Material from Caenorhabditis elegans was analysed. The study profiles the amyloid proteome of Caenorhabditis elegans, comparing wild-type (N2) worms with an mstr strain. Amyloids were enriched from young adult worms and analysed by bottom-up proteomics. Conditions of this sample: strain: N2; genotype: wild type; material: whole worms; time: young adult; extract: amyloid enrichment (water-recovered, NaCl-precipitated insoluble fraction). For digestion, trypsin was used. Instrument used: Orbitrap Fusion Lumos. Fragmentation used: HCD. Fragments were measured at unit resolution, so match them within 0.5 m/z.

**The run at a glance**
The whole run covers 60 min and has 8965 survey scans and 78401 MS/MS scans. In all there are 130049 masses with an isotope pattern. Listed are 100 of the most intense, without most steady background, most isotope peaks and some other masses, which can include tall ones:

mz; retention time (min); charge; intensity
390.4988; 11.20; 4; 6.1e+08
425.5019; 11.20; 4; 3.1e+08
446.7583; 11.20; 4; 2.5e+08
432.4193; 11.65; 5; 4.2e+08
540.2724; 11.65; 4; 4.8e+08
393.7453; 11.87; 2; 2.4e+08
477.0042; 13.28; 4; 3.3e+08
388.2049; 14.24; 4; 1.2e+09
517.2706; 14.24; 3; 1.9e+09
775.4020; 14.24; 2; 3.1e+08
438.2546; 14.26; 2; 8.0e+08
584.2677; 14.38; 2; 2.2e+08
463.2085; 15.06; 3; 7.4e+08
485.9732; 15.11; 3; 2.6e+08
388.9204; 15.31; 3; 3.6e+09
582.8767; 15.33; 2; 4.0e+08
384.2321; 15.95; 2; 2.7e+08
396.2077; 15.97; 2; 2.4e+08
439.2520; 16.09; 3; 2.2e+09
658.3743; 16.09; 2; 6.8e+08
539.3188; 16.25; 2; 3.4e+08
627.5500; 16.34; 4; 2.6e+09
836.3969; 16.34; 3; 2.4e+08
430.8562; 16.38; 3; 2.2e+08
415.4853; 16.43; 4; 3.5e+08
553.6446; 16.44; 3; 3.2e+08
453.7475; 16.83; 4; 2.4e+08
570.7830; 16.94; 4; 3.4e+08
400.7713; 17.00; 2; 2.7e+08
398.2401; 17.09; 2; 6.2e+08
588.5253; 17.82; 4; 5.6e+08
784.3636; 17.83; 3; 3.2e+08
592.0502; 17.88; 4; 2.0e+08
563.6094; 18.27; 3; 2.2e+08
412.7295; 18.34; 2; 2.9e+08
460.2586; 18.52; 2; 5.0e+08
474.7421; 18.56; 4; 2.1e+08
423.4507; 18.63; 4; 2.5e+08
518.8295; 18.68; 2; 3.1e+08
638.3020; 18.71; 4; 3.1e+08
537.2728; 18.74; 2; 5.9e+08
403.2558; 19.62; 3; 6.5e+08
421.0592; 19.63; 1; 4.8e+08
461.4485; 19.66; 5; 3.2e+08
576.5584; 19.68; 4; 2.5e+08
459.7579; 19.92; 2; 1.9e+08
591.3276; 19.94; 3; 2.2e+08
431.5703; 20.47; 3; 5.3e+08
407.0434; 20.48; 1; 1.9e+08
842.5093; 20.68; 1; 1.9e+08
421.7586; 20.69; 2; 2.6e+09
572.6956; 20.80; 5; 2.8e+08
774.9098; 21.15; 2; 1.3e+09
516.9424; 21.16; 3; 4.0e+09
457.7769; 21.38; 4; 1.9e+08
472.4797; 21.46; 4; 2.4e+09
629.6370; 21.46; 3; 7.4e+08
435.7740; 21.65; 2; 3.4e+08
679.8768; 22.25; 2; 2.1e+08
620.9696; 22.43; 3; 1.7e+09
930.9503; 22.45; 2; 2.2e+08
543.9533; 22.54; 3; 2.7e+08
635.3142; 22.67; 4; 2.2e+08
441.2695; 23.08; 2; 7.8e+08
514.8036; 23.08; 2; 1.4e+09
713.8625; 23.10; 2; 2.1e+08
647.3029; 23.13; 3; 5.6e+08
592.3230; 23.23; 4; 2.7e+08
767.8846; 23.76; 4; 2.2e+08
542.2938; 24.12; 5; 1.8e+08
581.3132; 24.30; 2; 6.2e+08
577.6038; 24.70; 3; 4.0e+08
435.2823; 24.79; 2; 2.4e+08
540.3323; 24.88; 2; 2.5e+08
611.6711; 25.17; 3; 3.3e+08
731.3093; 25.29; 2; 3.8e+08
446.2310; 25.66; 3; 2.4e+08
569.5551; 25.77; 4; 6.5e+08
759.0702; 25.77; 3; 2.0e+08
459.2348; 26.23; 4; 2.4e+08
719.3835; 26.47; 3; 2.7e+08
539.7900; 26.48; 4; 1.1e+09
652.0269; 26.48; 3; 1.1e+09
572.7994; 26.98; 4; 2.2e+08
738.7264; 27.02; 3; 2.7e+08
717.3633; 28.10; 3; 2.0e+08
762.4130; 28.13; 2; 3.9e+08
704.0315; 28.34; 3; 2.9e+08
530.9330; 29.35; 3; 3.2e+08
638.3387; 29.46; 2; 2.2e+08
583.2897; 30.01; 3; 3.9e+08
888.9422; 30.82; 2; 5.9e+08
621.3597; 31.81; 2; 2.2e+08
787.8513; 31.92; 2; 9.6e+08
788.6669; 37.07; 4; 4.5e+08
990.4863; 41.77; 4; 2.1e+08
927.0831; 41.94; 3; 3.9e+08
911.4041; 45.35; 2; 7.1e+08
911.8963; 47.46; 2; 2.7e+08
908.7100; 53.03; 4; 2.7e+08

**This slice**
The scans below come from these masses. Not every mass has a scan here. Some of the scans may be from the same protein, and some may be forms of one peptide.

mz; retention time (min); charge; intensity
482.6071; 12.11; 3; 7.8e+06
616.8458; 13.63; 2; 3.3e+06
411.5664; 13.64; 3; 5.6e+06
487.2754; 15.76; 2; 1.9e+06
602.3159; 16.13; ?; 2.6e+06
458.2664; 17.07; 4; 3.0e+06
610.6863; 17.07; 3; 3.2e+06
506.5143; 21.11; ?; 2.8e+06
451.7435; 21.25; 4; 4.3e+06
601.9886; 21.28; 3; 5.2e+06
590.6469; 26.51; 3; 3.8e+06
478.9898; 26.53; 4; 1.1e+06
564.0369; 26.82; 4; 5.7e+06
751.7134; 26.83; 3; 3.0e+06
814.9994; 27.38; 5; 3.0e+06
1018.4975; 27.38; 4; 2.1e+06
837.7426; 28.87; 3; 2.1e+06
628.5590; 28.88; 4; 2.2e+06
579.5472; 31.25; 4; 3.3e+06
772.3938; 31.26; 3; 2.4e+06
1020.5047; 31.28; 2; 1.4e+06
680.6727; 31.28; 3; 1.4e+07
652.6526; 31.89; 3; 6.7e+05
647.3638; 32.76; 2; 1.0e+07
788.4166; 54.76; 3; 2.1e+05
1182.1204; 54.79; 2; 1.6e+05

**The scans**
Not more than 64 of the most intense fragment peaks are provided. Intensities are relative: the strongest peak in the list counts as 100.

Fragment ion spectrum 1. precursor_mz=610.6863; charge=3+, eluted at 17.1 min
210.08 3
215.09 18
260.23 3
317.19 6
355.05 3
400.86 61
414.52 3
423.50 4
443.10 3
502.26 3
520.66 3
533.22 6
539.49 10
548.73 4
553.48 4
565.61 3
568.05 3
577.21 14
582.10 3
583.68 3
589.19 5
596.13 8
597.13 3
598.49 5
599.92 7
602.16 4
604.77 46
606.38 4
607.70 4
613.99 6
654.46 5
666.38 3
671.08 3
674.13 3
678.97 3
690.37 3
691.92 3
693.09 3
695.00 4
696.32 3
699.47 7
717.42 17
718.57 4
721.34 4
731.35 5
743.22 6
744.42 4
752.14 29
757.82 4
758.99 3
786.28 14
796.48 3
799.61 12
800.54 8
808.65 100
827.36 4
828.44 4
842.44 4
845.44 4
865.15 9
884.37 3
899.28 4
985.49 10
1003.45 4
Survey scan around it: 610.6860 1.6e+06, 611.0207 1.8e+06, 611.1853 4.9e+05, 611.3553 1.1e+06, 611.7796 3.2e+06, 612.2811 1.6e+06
Possible peptides: {"TLINRTQGTKIASEGLK": "near certain, 99%"}
From: Small ribosomal subunit protein eS1 (rps-3A, P48154)
Ions assigned: 215.09 (b2), 260.23 (y2), 317.19 (y3), 533.22 (y5), 539.49 (y15^3+), 577.21 (y16^3+), 598.49 (b5), 604.77 (parent-H2O^3+), 613.99 (b11^2+), 695.00 (y13^2+), 717.42 (y7), 718.57 (y7 M+1), 752.14 (y14^2+), 786.28 (b15^2+), 799.61 (y15-H2O^2+ or a7), 808.65 (y15^2+), 845.44 (y8), 865.15 (y16^2+), 884.37 (b8), 985.49 (b9), 1003.45 (y10)

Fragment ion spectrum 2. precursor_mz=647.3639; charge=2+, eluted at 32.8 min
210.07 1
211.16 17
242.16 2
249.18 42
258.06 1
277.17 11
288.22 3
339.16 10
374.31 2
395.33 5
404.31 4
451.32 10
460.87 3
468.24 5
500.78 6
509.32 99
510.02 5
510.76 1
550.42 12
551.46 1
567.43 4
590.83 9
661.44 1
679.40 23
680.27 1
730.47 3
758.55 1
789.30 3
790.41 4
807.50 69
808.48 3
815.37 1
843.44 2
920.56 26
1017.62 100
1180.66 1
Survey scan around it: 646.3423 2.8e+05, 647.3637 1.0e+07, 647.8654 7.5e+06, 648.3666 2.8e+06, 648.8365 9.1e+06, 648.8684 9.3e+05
Possible peptides: {"LYPLQEVYIR": "near certain, 99%"}
From: Small ribosomal subunit protein eS1 (rps-3A, P48154)
Ions assigned: 249.18 (a2), 277.17 (b2), 288.22 (y2), 374.31 (b3), 395.33 (y6-H2O^2+), 404.31 (y6^2+), 451.32 (y3), 460.87 (y7^2+), 509.32 (y8^2+), 550.42 (y4), 551.46 (y4 M+1), 590.83 (y9^2+), 661.44 (y5-H2O), 679.40 (y5), 680.27 (y5 M+1), 790.41 (y6-NH3), 807.50 (y6), 808.48 (y6 M+1), 843.44 (b7), 920.56 (y7), 1017.62 (y8)

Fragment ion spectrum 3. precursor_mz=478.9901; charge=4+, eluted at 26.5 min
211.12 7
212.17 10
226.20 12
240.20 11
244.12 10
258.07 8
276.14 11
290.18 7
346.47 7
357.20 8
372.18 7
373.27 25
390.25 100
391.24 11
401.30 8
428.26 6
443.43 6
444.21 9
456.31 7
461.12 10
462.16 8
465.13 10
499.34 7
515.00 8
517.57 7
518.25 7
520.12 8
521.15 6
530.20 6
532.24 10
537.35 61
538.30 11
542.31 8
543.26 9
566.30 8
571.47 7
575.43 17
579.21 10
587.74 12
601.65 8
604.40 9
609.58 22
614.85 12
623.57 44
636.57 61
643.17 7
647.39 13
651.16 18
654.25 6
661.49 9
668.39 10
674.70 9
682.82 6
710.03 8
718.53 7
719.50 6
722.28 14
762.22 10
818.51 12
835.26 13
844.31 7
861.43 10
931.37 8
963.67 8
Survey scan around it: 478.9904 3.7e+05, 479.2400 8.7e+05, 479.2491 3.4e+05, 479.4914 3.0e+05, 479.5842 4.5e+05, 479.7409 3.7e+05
Possible peptides: {"KEWYDIKAPNMFNTR": "near certain, 99%"}
From: Small ribosomal subunit protein eS1 (rps-3A, P48154)
Ions assigned: 240.20 (b2-H2O), 276.14 (y2), 373.27 (y3-NH3), 390.25 (y3), 391.24 (y3 M+1), 444.21 (b3), 537.35 (y4), 538.30 (y4 M+1), 566.30 (b9^2+), 623.57 (b10^2+), 668.39 (y5), 722.28 (b5), 835.26 (b6), 963.67 (b7)

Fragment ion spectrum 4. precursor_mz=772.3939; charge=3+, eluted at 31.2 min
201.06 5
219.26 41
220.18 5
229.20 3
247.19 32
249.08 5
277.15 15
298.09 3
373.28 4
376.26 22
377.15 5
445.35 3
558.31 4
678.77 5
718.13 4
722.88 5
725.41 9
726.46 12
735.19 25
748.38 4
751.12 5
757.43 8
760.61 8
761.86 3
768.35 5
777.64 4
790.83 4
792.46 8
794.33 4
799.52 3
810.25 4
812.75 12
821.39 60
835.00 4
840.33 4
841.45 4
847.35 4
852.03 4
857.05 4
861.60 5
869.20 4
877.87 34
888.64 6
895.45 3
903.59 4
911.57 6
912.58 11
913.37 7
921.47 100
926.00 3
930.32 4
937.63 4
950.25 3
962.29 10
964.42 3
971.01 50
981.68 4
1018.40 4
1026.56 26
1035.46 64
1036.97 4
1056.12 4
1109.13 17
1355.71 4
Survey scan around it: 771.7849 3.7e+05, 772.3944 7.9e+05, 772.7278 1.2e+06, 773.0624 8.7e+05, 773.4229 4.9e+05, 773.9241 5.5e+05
Possible peptides: {"VFEVSLGDLNNSEADFRKFK": "near certain, 99%"}
From: Small ribosomal subunit protein eS1 (rps-3A, P48154)
Ions assigned: 219.26 (a2), 229.20 (b2-H2O), 247.19 (b2), 277.15 (y2-NH3), 376.26 (b3), 377.15 (b3 M+1), 725.41 (y5), 735.19 (y12^2+), 792.46 (y13^2+), 812.75 (y14-NH3^2+), 821.39 (y14^2+), 847.35 (b8), 877.87 (y15^2+), 911.57 (y7), 1035.46 (y18^2+), 1355.71 (y11)

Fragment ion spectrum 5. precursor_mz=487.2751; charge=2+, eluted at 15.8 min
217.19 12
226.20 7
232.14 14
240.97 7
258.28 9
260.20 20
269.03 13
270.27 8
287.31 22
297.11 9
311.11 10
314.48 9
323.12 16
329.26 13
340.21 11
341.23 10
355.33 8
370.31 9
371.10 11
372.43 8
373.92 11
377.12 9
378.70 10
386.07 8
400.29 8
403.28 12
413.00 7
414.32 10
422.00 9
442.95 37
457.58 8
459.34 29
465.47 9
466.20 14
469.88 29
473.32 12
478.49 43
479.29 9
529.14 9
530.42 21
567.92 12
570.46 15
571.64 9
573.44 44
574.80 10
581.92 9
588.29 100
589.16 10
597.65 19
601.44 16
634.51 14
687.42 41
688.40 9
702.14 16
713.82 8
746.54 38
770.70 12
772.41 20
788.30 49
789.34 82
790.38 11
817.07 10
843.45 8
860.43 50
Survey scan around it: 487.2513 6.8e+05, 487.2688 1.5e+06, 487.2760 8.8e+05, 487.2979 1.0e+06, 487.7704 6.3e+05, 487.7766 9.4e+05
Possible peptides: {"IASEGLK[Carbamyl]GR": "very likely, 90%"}
From: Small ribosomal subunit protein eS1 (rps-3A, P48154)
Ions assigned: 232.14 (y2), 287.31 (y5^2+), 400.29 (b8^2+), 403.28 (y3), 478.49 (parent-H2O^2+), 573.44 (y5), 789.34 (y7), 790.38 (y7 M+1), 860.43 (y8)

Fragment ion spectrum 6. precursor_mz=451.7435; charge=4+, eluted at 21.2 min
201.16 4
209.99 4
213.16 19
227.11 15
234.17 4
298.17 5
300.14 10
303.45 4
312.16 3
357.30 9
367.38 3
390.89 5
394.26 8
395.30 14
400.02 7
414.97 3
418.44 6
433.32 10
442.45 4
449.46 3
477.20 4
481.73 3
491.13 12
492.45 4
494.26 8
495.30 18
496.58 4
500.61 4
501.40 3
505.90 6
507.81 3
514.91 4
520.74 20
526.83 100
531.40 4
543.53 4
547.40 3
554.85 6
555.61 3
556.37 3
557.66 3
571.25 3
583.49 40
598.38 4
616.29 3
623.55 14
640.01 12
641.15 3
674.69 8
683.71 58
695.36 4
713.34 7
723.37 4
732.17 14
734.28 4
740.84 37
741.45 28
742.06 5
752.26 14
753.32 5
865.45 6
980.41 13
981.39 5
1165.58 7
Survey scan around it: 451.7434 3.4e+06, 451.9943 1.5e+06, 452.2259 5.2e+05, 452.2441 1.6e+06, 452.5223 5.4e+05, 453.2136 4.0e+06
Possible peptides: {"LIPDSIGKDIEKTC[Carbamidomethyl]SK": "near certain, 99%"}
From: Small ribosomal subunit protein eS1 (rps-3A, P48154)
Ions assigned: 227.11 (b2), 234.17 (y2), 394.26 (y3), 433.32 (y7^2+), 477.20 (y4-H2O), 491.13 (y8^2+), 495.30 (y4), 520.74 (y14-H2O^3+), 526.83 (b10^2+ or y14^3+), 554.85 (y9^2+), 583.49 (y10^2+), 623.55 (y5), 640.01 (y11^2+), 674.69 (y12-H2O^2+ or y12-NH3^2+), 683.71 (y12^2+), 732.17 (y13-H2O^2+ or y13-NH3^2+), 734.28 (y6-H2O), 740.84 (y13^2+), 752.26 (y6), 753.32 (y6 M+1), 865.45 (y7), 980.41 (y8), 981.39 (y8 M+1), 1165.58 (y10)

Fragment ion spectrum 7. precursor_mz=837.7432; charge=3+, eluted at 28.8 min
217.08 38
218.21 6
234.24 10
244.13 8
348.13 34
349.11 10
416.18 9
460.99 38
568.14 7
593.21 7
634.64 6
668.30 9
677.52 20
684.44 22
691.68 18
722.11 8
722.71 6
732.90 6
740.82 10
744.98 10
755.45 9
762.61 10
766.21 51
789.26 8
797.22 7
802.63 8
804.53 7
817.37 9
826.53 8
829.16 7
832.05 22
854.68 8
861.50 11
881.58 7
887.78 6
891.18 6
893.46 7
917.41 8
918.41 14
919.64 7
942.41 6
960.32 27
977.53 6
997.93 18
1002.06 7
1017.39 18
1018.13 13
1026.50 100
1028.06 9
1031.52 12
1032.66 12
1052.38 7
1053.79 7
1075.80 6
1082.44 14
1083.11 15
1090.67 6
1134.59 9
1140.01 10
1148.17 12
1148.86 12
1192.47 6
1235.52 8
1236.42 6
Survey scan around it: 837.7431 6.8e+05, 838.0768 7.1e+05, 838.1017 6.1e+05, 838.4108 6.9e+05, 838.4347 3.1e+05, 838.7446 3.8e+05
Possible peptides: {"SEMIGC[Carbamidomethyl]IEKEVTGC[Carbamidomethyl]DLKEVVSK": "very likely, 90%"}
From: Small ribosomal subunit protein eS1 (rps-3A, P48154)
Ions assigned: 217.08 (b2), 234.24 (y2), 348.13 (b3), 460.99 (b4 or b8^2+), 668.30 (y12^2+), 684.44 (y18^3+), 722.11 (y19^3+), 766.21 (y20^3+), 802.63 (y7), 832.05 (parent-H2O^3+), 997.93 (y17^2+), 1026.50 (y18^2+), 1031.52 (b9-NH3 or b18-H2O^2+), 1082.44 (y19^2+), 1134.59 (y10), 1148.17 (y20^2+), 1235.52 (y11), 1236.42 (y11 M+1)

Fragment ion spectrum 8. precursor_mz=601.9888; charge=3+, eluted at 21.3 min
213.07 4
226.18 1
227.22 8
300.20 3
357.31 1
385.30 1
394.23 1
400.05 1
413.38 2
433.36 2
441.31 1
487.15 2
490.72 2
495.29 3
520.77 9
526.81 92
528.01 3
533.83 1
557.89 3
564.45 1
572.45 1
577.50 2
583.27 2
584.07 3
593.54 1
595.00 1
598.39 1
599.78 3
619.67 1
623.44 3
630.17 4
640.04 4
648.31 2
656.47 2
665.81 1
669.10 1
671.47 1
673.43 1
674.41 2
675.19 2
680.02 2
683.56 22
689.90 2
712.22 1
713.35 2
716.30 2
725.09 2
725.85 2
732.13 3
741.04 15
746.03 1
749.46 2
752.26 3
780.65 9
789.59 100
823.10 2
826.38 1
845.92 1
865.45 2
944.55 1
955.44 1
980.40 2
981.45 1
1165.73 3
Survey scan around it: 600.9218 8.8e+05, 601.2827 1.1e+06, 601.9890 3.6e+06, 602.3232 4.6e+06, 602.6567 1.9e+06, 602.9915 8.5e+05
Same neutral mass as scan 6, at another charge and at about the same time. Shared peaks include scan 6's y5, y6, y7^2+, y8, y10, y11^2+, y12^2+ and y13^2+.
Possible peptides: {"LIPDSIGKDIEKTC[Carbamidomethyl]SK": "near certain, 99%"}
From: Small ribosomal subunit protein eS1 (rps-3A, P48154)
Ions assigned: 227.22 (b2), 433.36 (y7^2+), 495.29 (y4), 520.77 (y14-H2O^3+), 526.81 (b10^2+ or y14^3+), 623.44 (y5), 640.04 (y11^2+), 683.56 (y12^2+), 732.13 (y13-H2O^2+), 741.04 (y13^2+), 752.26 (y6), 780.65 (y14-H2O^2+), 789.59 (y14^2+), 980.40 (y8), 981.45 (y8 M+1), 1165.73 (y10)

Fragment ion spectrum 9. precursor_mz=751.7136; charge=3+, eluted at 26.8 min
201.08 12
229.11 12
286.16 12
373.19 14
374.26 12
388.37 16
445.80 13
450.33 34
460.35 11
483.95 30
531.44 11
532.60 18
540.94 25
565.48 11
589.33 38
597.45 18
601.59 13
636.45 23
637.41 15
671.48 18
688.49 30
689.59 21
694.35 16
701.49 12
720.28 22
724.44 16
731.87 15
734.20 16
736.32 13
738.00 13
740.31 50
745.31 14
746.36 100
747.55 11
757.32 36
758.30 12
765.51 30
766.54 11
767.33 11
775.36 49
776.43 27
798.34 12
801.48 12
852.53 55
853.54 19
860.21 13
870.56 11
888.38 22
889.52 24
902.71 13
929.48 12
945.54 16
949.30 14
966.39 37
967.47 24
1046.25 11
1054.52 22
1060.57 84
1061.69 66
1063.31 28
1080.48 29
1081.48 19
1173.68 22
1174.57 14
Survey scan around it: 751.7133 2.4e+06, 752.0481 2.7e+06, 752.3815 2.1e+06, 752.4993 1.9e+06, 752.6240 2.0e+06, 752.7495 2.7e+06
Possible peptides: {"GRVFEVSLGDLNNSEADFRK": "near certain, 99%"}
From: Small ribosomal subunit protein eS1 (rps-3A, P48154)
Ions assigned: 388.37 (b7^2+), 450.33 (y3), 460.35 (b4), 483.95 (y8^2+), 540.94 (y9^2+), 565.48 (y4), 589.33 (b5), 597.45 (y10^2+), 636.45 (y5), 671.48 (b6-NH3), 688.49 (b6), 701.49 (b13^2+), 740.31 (y13^2+), 765.51 (y6), 766.54 (y6 M+1), 775.36 (b7), 776.43 (b7 M+1), 852.53 (y7), 853.54 (y7 M+1), 870.56 (b8-H2O), 888.38 (b8 or y16-H2O^2+), 902.71 (b17^2+), 945.54 (b9), 966.39 (y8), 967.47 (y8 M+1), 1060.57 (b10), 1061.69 (b10 M+1), 1080.48 (y9), 1081.48 (y9 M+1), 1173.68 (b11), 1174.57 (b11 M+1)

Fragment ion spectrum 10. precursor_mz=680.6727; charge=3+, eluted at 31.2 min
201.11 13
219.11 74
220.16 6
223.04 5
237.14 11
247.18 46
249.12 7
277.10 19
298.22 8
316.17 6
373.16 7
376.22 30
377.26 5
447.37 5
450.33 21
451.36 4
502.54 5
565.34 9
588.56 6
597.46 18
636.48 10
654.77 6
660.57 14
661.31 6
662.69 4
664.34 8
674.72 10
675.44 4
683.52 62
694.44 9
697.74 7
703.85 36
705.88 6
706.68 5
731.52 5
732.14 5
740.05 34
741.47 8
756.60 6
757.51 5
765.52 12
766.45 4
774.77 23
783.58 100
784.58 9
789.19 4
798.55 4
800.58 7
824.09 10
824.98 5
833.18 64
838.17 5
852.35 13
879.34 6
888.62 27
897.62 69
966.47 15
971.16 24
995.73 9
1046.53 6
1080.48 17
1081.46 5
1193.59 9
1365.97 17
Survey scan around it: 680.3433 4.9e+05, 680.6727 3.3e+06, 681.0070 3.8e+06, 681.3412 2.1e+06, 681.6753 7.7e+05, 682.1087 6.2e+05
Against scan 9, the neutral mass is about 213.12 Da lighter. The peaks in common include that scan's y4, y5, y6, y7, y8, y9, y10^2+ and y13^2+. Shifted by that mass: that scan's b4 to 247.18 (b2 here), b5 to 376.22 (b3 here).
Possible peptides: {"VFEVSLGDLNNSEADFRK": "near certain, 99%"}
From: Small ribosomal subunit protein eS1 (rps-3A, P48154)
Ions assigned: 219.11 (a2), 247.18 (b2), 376.22 (b3), 377.26 (b3 M+1), 447.37 (a4), 450.33 (y3), 451.36 (y3 M+1), 565.34 (y4), 597.46 (y10^2+), 636.48 (y5), 654.77 (y11^2+), 675.44 (b6), 683.52 (y12^2+), 740.05 (y13^2+), 765.52 (y6), 766.45 (y6 M+1), 783.58 (y14^2+), 824.09 (y15-H2O^2+), 833.18 (y15^2+), 852.35 (y7), 888.62 (y16-H2O^2+), 897.62 (y16^2+), 966.47 (y8), 971.16 (y17^2+), 1080.48 (y9), 1081.46 (y9 M+1), 1193.59 (y10)

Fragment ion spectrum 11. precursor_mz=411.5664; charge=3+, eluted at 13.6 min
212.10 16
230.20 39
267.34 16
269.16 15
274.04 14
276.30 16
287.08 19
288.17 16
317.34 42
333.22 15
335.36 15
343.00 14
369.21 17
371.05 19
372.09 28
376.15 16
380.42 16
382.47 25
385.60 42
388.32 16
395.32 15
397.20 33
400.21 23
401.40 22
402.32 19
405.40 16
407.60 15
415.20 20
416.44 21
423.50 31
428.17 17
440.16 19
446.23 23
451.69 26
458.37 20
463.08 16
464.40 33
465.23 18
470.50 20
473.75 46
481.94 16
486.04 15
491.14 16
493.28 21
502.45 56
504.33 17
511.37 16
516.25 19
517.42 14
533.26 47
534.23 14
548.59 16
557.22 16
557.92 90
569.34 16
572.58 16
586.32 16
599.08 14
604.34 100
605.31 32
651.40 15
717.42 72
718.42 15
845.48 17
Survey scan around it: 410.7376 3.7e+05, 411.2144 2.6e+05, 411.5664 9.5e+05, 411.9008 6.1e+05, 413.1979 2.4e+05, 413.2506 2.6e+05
Against scan 1, this peptide measures about 597.36 Da lighter. Recurring here: scan 1's y3, y5, y7 and y8. Moved by the same mass: scan 1's b8 to 287.08 (b3 here).
Possible peptides: {"TQGTKIASEGLK": "near certain, 99%"}
From: Small ribosomal subunit protein eS1 (rps-3A, P48154)
Ions assigned: 212.10 (b2-H2O), 230.20 (b2), 267.34 (y5^2+), 269.16 (b3-H2O), 287.08 (b3), 317.34 (y3), 423.50 (y8^2+), 446.23 (y4), 473.75 (y9^2+), 502.45 (y10^2+), 516.25 (b5), 533.26 (y5), 534.23 (y5 M+1), 604.34 (y6), 605.31 (y6 M+1), 717.42 (y7), 718.42 (y7 M+1), 845.48 (y8)

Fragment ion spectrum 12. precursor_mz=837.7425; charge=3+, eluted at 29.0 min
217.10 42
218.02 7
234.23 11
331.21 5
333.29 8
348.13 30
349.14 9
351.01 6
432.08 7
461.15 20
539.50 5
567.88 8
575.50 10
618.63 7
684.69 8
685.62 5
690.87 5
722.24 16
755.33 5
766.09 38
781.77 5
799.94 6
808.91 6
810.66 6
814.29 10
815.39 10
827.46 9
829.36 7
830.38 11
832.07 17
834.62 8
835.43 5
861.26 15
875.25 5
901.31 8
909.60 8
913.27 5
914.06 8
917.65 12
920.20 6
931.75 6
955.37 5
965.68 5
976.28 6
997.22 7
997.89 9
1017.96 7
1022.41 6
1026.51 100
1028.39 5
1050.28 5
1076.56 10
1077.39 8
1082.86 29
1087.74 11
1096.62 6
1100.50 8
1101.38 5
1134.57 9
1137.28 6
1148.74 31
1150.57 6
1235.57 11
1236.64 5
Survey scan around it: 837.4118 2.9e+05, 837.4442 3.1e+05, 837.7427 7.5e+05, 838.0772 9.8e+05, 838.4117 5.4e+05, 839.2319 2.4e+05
The same precursor as scan 7 and at about the same time. Recurring here: that scan's y10, y11, y17^2+, y18^2+, y18^3+, y19^2+, y19^3+ and y20^3+.
Possible peptides: {"SEMIGC[Carbamidomethyl]IEKEVTGC[Carbamidomethyl]DLKEVVSK": "near certain, 99%"}
From: Small ribosomal subunit protein eS1 (rps-3A, P48154)
Ions assigned: 217.10 (b2), 234.23 (y2), 333.29 (y3), 348.13 (b3), 461.15 (b4), 539.50 (y9^2+), 567.88 (y10^2+), 618.63 (y11^2+), 684.69 (y18^3+), 722.24 (y19^3+), 766.09 (y20^3+), 832.07 (parent-H2O^3+), 861.26 (y15^2+), 917.65 (y8 or y16^2+), 920.20 (b8), 997.89 (y17^2+), 1026.51 (y18^2+), 1082.86 (y19^2+), 1134.57 (y10), 1235.57 (y11), 1236.64 (y11 M+1)

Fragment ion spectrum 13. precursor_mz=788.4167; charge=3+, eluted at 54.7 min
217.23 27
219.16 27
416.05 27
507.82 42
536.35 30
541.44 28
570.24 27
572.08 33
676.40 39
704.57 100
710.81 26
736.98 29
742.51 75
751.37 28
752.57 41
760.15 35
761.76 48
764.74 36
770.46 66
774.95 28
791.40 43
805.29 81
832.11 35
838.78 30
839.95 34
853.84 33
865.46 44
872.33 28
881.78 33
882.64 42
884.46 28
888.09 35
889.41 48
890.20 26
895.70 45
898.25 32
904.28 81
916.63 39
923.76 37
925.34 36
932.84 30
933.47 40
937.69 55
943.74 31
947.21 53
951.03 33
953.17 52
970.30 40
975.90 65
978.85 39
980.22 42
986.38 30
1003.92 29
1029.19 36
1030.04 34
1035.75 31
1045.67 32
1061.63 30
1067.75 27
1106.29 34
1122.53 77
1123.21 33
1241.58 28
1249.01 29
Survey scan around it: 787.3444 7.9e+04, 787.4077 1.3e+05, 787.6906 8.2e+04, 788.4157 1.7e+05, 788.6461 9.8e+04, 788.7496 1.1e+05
Possible peptides: {"LLC[Carbamidomethyl]GLGAGLSEAVFAVTPMETVK": "very likely, 90%"}
From: Putative tricarboxylate transport protein, mitochondrial (K11H3.3, P34519)
Ions assigned: 536.35 (b11^2+), 572.08 (b12^2+), 704.57 (y6), 742.51 (b8), 805.29 (y7), 839.95 (y16^2+), 904.28 (y18^2+ or y8), 1122.53 (y10), 1241.58 (b13)

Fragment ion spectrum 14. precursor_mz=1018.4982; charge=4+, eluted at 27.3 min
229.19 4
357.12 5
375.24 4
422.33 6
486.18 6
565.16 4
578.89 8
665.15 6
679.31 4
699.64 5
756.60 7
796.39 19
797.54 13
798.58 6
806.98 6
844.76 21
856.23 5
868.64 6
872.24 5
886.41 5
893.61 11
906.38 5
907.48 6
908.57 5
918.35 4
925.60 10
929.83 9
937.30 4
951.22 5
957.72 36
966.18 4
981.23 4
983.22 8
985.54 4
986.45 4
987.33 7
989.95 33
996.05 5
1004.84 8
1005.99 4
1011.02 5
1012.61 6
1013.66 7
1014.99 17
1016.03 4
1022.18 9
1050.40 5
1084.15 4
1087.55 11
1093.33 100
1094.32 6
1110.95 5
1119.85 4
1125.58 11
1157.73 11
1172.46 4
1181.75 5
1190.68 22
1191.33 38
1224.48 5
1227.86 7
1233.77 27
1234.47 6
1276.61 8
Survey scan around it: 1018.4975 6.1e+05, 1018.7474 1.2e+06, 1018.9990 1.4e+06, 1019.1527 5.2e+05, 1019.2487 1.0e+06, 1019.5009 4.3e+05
Possible peptides: {"VDLGRLHDLHGDSITVGADGEKVDRPDDYEPPVQQEV": "very likely, 90%"}
From: Small ribosomal subunit protein eS1 (rps-3A, P48154)
Ions assigned: 229.19 (y2-H2O), 375.24 (y3), 486.18 (y4-NH3), 578.89 (b10^2+), 796.39 (y7), 797.54 (y7 M+1), 893.61 (b17^2+ or y15^2+), 906.38 (b8), 907.48 (y8-H2O), 925.60 (y8), 957.72 (y16^2+), 1014.99 (b20^2+), 1022.18 (y17^2+), 1190.68 (b33^3+)

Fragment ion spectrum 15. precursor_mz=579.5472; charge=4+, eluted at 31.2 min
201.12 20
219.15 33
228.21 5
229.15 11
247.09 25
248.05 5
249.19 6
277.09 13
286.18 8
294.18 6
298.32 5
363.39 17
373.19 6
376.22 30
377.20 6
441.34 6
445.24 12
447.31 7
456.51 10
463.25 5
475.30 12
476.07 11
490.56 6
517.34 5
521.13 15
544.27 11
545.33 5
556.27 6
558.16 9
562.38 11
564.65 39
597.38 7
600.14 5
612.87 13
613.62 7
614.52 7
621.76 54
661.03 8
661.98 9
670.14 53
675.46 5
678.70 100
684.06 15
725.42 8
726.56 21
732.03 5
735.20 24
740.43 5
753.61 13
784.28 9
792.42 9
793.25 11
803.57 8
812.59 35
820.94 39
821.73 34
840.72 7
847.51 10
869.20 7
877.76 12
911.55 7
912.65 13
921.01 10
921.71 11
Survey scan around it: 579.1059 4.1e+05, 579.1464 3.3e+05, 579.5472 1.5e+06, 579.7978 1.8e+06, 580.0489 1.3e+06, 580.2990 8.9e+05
The same neutral mass as scan 4, at another charge and at about the same time. Recurring here: that scan's b3, b8, y5, y7, y12^2+, y13^2+, y14^2+ and y15^2+.
Possible peptides: {"VFEVSLGDLNNSEADFRKFK": "near certain, 99%"}
From: Small ribosomal subunit protein eS1 (rps-3A, P48154)
Ions assigned: 219.15 (a2), 229.15 (b2-H2O), 247.09 (b2), 277.09 (y2-NH3), 294.18 (y2), 363.39 (y5^2+), 376.22 (b3), 377.20 (b3 M+1), 456.51 (y7^2+), 475.30 (b4), 544.27 (b5-H2O), 545.33 (b5-H2O M+1), 562.38 (b5), 564.65 (y9^2+), 621.76 (y10^2+), 675.46 (b6), 678.70 (y11^2+), 725.42 (y5), 735.20 (y12^2+), 792.42 (y13^2+), 820.94 (y14^2+), 847.51 (b8), 877.76 (y15^2+), 911.55 (y7), 921.01 (y16^2+)

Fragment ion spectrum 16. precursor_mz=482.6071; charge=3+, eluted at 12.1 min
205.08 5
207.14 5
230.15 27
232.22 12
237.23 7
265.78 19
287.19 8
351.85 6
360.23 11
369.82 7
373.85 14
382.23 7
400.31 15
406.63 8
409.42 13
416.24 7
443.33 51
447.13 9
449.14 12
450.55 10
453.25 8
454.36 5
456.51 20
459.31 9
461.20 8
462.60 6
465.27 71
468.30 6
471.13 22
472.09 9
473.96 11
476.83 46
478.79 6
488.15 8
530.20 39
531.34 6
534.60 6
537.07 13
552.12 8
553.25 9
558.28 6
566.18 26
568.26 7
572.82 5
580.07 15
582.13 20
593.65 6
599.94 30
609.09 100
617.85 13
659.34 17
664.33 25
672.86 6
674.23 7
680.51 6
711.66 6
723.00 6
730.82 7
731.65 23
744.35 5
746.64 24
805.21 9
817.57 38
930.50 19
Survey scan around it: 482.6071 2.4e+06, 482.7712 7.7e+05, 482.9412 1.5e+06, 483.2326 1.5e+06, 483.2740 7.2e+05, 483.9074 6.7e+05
Against scan 11, this peptide measures about 213.12 Da heavier. The peaks in common include that scan's b2 and b3. Moved by the same mass, divided by the ion's charge: scan 11's y4 to 659.34 (y6 here), y5^2+ to 373.85 (y7^2+ here), y6 to 817.57 (y8 here), y7 to 930.50 (y9 here), y10^2+ to 609.09 (y12^2+ here).
Possible peptides: {"TQGTKIASEGLKGR": "near certain, 99%"}
From: Small ribosomal subunit protein eS1 (rps-3A, P48154)
Ions assigned: 230.15 (b2), 232.22 (y2), 237.23 (y4^2+), 265.78 (y5^2+), 287.19 (b3), 360.23 (y3), 373.85 (y7^2+), 409.42 (y8^2+), 449.14 (y13^3+), 476.83 (parent-H2O^3+), 530.20 (y5 or y10^2+), 609.09 (y12^2+), 659.34 (y6), 672.86 (y13^2+), 817.57 (y8), 930.50 (y9)

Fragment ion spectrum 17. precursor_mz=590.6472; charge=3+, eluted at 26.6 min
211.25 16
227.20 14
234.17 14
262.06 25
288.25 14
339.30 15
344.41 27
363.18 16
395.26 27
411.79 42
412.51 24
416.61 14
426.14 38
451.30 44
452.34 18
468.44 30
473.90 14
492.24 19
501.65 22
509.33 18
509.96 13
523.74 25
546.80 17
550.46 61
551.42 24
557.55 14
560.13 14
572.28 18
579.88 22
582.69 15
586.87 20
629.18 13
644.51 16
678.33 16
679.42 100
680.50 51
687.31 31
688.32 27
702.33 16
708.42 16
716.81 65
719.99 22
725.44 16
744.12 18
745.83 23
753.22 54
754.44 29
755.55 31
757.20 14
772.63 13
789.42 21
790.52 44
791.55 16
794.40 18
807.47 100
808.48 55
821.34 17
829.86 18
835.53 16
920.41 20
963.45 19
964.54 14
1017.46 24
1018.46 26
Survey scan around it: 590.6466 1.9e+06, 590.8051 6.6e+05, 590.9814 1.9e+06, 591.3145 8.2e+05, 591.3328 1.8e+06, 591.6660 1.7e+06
Relative to scan 2, this peptide measures about 476.21 Da heavier. Recurring here: that scan's y2, y3, y4, y5, y6, y7, y8 and y8^2+. Shifted by that mass: scan 2's b2 to 753.22 (b6 here).
Possible peptides: {"TC[Carbamidomethyl]SKLYPLQEVYIR": "near certain, 98%"}
From: Small ribosomal subunit protein eS1 (rps-3A, P48154)
Ions assigned: 234.17 (a2), 262.06 (b2), 288.25 (y2), 426.14 (b7^2+), 451.30 (y3), 452.34 (y3 M+1), 509.33 (y8^2+), 550.46 (y4), 551.42 (y4 M+1), 572.28 (b5-H2O), 679.42 (y5), 680.50 (y5 M+1), 753.22 (b6), 789.42 (y6-H2O or b13-H2O^2+), 807.47 (y6), 808.48 (y6 M+1), 920.41 (y7), 963.45 (b8), 964.54 (b8 M+1), 1017.46 (y8)

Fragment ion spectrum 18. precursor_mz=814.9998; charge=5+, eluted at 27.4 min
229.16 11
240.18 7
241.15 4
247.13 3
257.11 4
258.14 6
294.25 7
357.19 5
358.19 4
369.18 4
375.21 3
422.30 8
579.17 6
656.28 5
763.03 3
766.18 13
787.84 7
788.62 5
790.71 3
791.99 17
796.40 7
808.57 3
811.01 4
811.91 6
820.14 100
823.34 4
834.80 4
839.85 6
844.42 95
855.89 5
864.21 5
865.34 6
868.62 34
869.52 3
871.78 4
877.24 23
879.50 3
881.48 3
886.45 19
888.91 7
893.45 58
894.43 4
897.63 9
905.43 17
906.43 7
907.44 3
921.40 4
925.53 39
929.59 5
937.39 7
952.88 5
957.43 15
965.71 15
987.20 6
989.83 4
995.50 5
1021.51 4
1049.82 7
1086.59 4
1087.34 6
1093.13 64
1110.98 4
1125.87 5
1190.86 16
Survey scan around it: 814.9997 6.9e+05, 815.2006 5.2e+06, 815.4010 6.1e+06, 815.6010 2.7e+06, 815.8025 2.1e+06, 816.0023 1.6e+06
Same neutral mass as scan 14, at another charge and at about the same time. Recurring here: scan 14's y3, y7, y8 and y16^2+.
Possible peptides: {"VDLGRLHDLHGDSITVGADGEKVDRPDDYEPPVQQEV": "very likely, 90%"}
From: Small ribosomal subunit protein eS1 (rps-3A, P48154)
Ions assigned: 229.16 (y2-H2O), 247.13 (y2), 375.21 (y3), 796.40 (y7), 886.45 (b25^3+ or y24^3+), 893.45 (b17^2+ or y15^2+), 925.53 (y8), 957.43 (y16^2+)

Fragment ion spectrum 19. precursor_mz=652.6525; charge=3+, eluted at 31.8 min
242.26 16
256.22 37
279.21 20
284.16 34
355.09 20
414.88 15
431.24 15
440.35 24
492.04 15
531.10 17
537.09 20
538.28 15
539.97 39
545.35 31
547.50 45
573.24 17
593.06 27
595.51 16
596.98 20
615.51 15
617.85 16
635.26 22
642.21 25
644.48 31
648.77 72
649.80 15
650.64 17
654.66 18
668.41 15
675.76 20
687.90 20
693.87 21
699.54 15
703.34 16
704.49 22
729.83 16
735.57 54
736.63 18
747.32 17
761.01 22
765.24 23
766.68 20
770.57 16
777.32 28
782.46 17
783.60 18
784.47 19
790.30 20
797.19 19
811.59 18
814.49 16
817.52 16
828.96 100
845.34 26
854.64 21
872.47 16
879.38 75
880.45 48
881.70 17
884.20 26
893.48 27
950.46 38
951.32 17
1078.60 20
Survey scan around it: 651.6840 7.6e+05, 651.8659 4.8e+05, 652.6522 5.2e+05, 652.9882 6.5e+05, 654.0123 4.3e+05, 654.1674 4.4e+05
Against scan 3, this peptide measures about 43.00 Da heavier. The peaks in common include scan 3's y4 and y5. Moved by the same mass: that scan's b5 to 765.24.
Possible peptides: {"K[Carbamyl]EWYDIKAPNMFNTR": "likely, 80%", "KEWYDIK[Carbamyl]APNMFNTR": "long shot, 5%"}
From: Small ribosomal subunit protein eS1 (rps-3A, P48154)
Ions assigned, assuming the first: 284.16 (b2-NH3), 440.35 (y7^2+), 537.09 (y4), 539.97 (y9^2+), 668.41 (y5), 735.57 (y12^2+), 747.32 (b5-H2O), 765.24 (b5), 782.46 (y6), 879.38 (y7), 880.45 (y7 M+1), 950.46 (y8), 951.32 (y8 M+1), 1078.60 (y9)

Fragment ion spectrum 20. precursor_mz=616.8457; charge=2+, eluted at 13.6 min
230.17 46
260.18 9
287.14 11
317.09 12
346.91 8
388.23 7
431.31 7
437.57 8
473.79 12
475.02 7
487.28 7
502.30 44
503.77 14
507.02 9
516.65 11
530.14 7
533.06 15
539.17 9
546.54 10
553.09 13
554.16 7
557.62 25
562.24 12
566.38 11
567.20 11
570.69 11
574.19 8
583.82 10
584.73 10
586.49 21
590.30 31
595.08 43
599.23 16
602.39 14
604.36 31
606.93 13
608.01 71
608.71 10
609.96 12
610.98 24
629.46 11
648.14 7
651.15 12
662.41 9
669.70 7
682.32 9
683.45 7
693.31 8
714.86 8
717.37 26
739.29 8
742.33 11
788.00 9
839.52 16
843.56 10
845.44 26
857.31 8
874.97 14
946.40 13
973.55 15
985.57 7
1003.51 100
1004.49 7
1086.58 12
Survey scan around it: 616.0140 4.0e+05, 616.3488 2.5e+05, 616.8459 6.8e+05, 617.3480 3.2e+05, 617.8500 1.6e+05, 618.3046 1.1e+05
The same neutral mass as scan 11, at another charge and at about the same time. Shared peaks include scan 11's b3, y3, y5, y6, y7, y8, y9^2+ and y10^2+.
Possible peptides: {"TQGTKIASEGLK": "near certain, 99%"}
From: Small ribosomal subunit protein eS1 (rps-3A, P48154)
Ions assigned: 230.17 (b2), 260.18 (y2), 287.14 (b3), 317.09 (y3), 388.23 (b4), 473.79 (y9^2+), 487.28 (b10^2+), 502.30 (y10^2+), 533.06 (y5), 566.38 (y11^2+), 604.36 (y6), 608.01 (parent-H2O^2+), 629.46 (b6), 682.32 (b7-H2O), 717.37 (y7), 845.44 (y8), 946.40 (y9), 973.55 (b10), 985.57 (y10-H2O), 1003.51 (y10), 1004.49 (y10 M+1), 1086.58 (b11)

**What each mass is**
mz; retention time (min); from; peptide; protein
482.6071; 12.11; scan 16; TQGTKIASEGLKGR; rps-3A
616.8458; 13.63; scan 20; TQGTKIASEGLK; rps-3A
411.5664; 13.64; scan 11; TQGTKIASEGLK; rps-3A
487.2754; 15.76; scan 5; IASEGLK[Carbamyl]GR; rps-3A
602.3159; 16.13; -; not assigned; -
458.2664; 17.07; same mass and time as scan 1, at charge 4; TLINRTQGTKIASEGLK; rps-3A
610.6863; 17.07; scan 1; TLINRTQGTKIASEGLK; rps-3A
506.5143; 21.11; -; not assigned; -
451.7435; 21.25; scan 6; LIPDSIGKDIEKTC[Carbamidomethyl]SK; rps-3A
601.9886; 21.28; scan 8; LIPDSIGKDIEKTC[Carbamidomethyl]SK; rps-3A
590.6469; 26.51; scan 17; TC[Carbamidomethyl]SKLYPLQEVYIR; rps-3A
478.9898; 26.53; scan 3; KEWYDIKAPNMFNTR; rps-3A
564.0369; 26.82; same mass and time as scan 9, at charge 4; GRVFEVSLGDLNNSEADFRK; rps-3A
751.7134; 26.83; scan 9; GRVFEVSLGDLNNSEADFRK; rps-3A
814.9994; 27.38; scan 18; VDLGRLHDLHGDSITVGADGEKVDRPDDYEPPVQQEV; rps-3A
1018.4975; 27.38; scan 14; VDLGRLHDLHGDSITVGADGEKVDRPDDYEPPVQQEV; rps-3A
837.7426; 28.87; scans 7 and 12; SEMIGC[Carbamidomethyl]IEKEVTGC[Carbamidomethyl]DLKEVVSK; rps-3A
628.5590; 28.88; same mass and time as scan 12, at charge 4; SEMIGC[Carbamidomethyl]IEKEVTGC[Carbamidomethyl]DLKEVVSK; rps-3A
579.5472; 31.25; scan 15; VFEVSLGDLNNSEADFRKFK; rps-3A
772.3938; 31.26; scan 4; VFEVSLGDLNNSEADFRKFK; rps-3A
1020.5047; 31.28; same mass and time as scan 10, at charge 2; VFEVSLGDLNNSEADFRK; rps-3A
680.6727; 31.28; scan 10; VFEVSLGDLNNSEADFRK; rps-3A
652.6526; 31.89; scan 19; K[Carbamyl]EWYDIKAPNMFNTR (site uncertain); rps-3A
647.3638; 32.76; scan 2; LYPLQEVYIR; rps-3A
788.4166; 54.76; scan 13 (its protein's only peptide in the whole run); LLC[Carbamidomethyl]GLGAGLSEAVFAVTPMETVK; K11H3.3 (rests on one peptide)
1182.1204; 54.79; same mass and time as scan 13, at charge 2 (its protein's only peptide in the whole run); LLC[Carbamidomethyl]GLGAGLSEAVFAVTPMETVK; K11H3.3 (rests on one peptide)

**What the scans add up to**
- Scans 1, 2, 3, 4, 5, 6, 7, 8, 9, 10, 11, 12, 14, 15, 16, 17, 18, 19 and 20: 13 peptides of Small ribosomal subunit protein eS1 (rps-3A, P48154). These scans cover residues 26-40, 45-83, 164-211 and 221-257 of its 257 residues.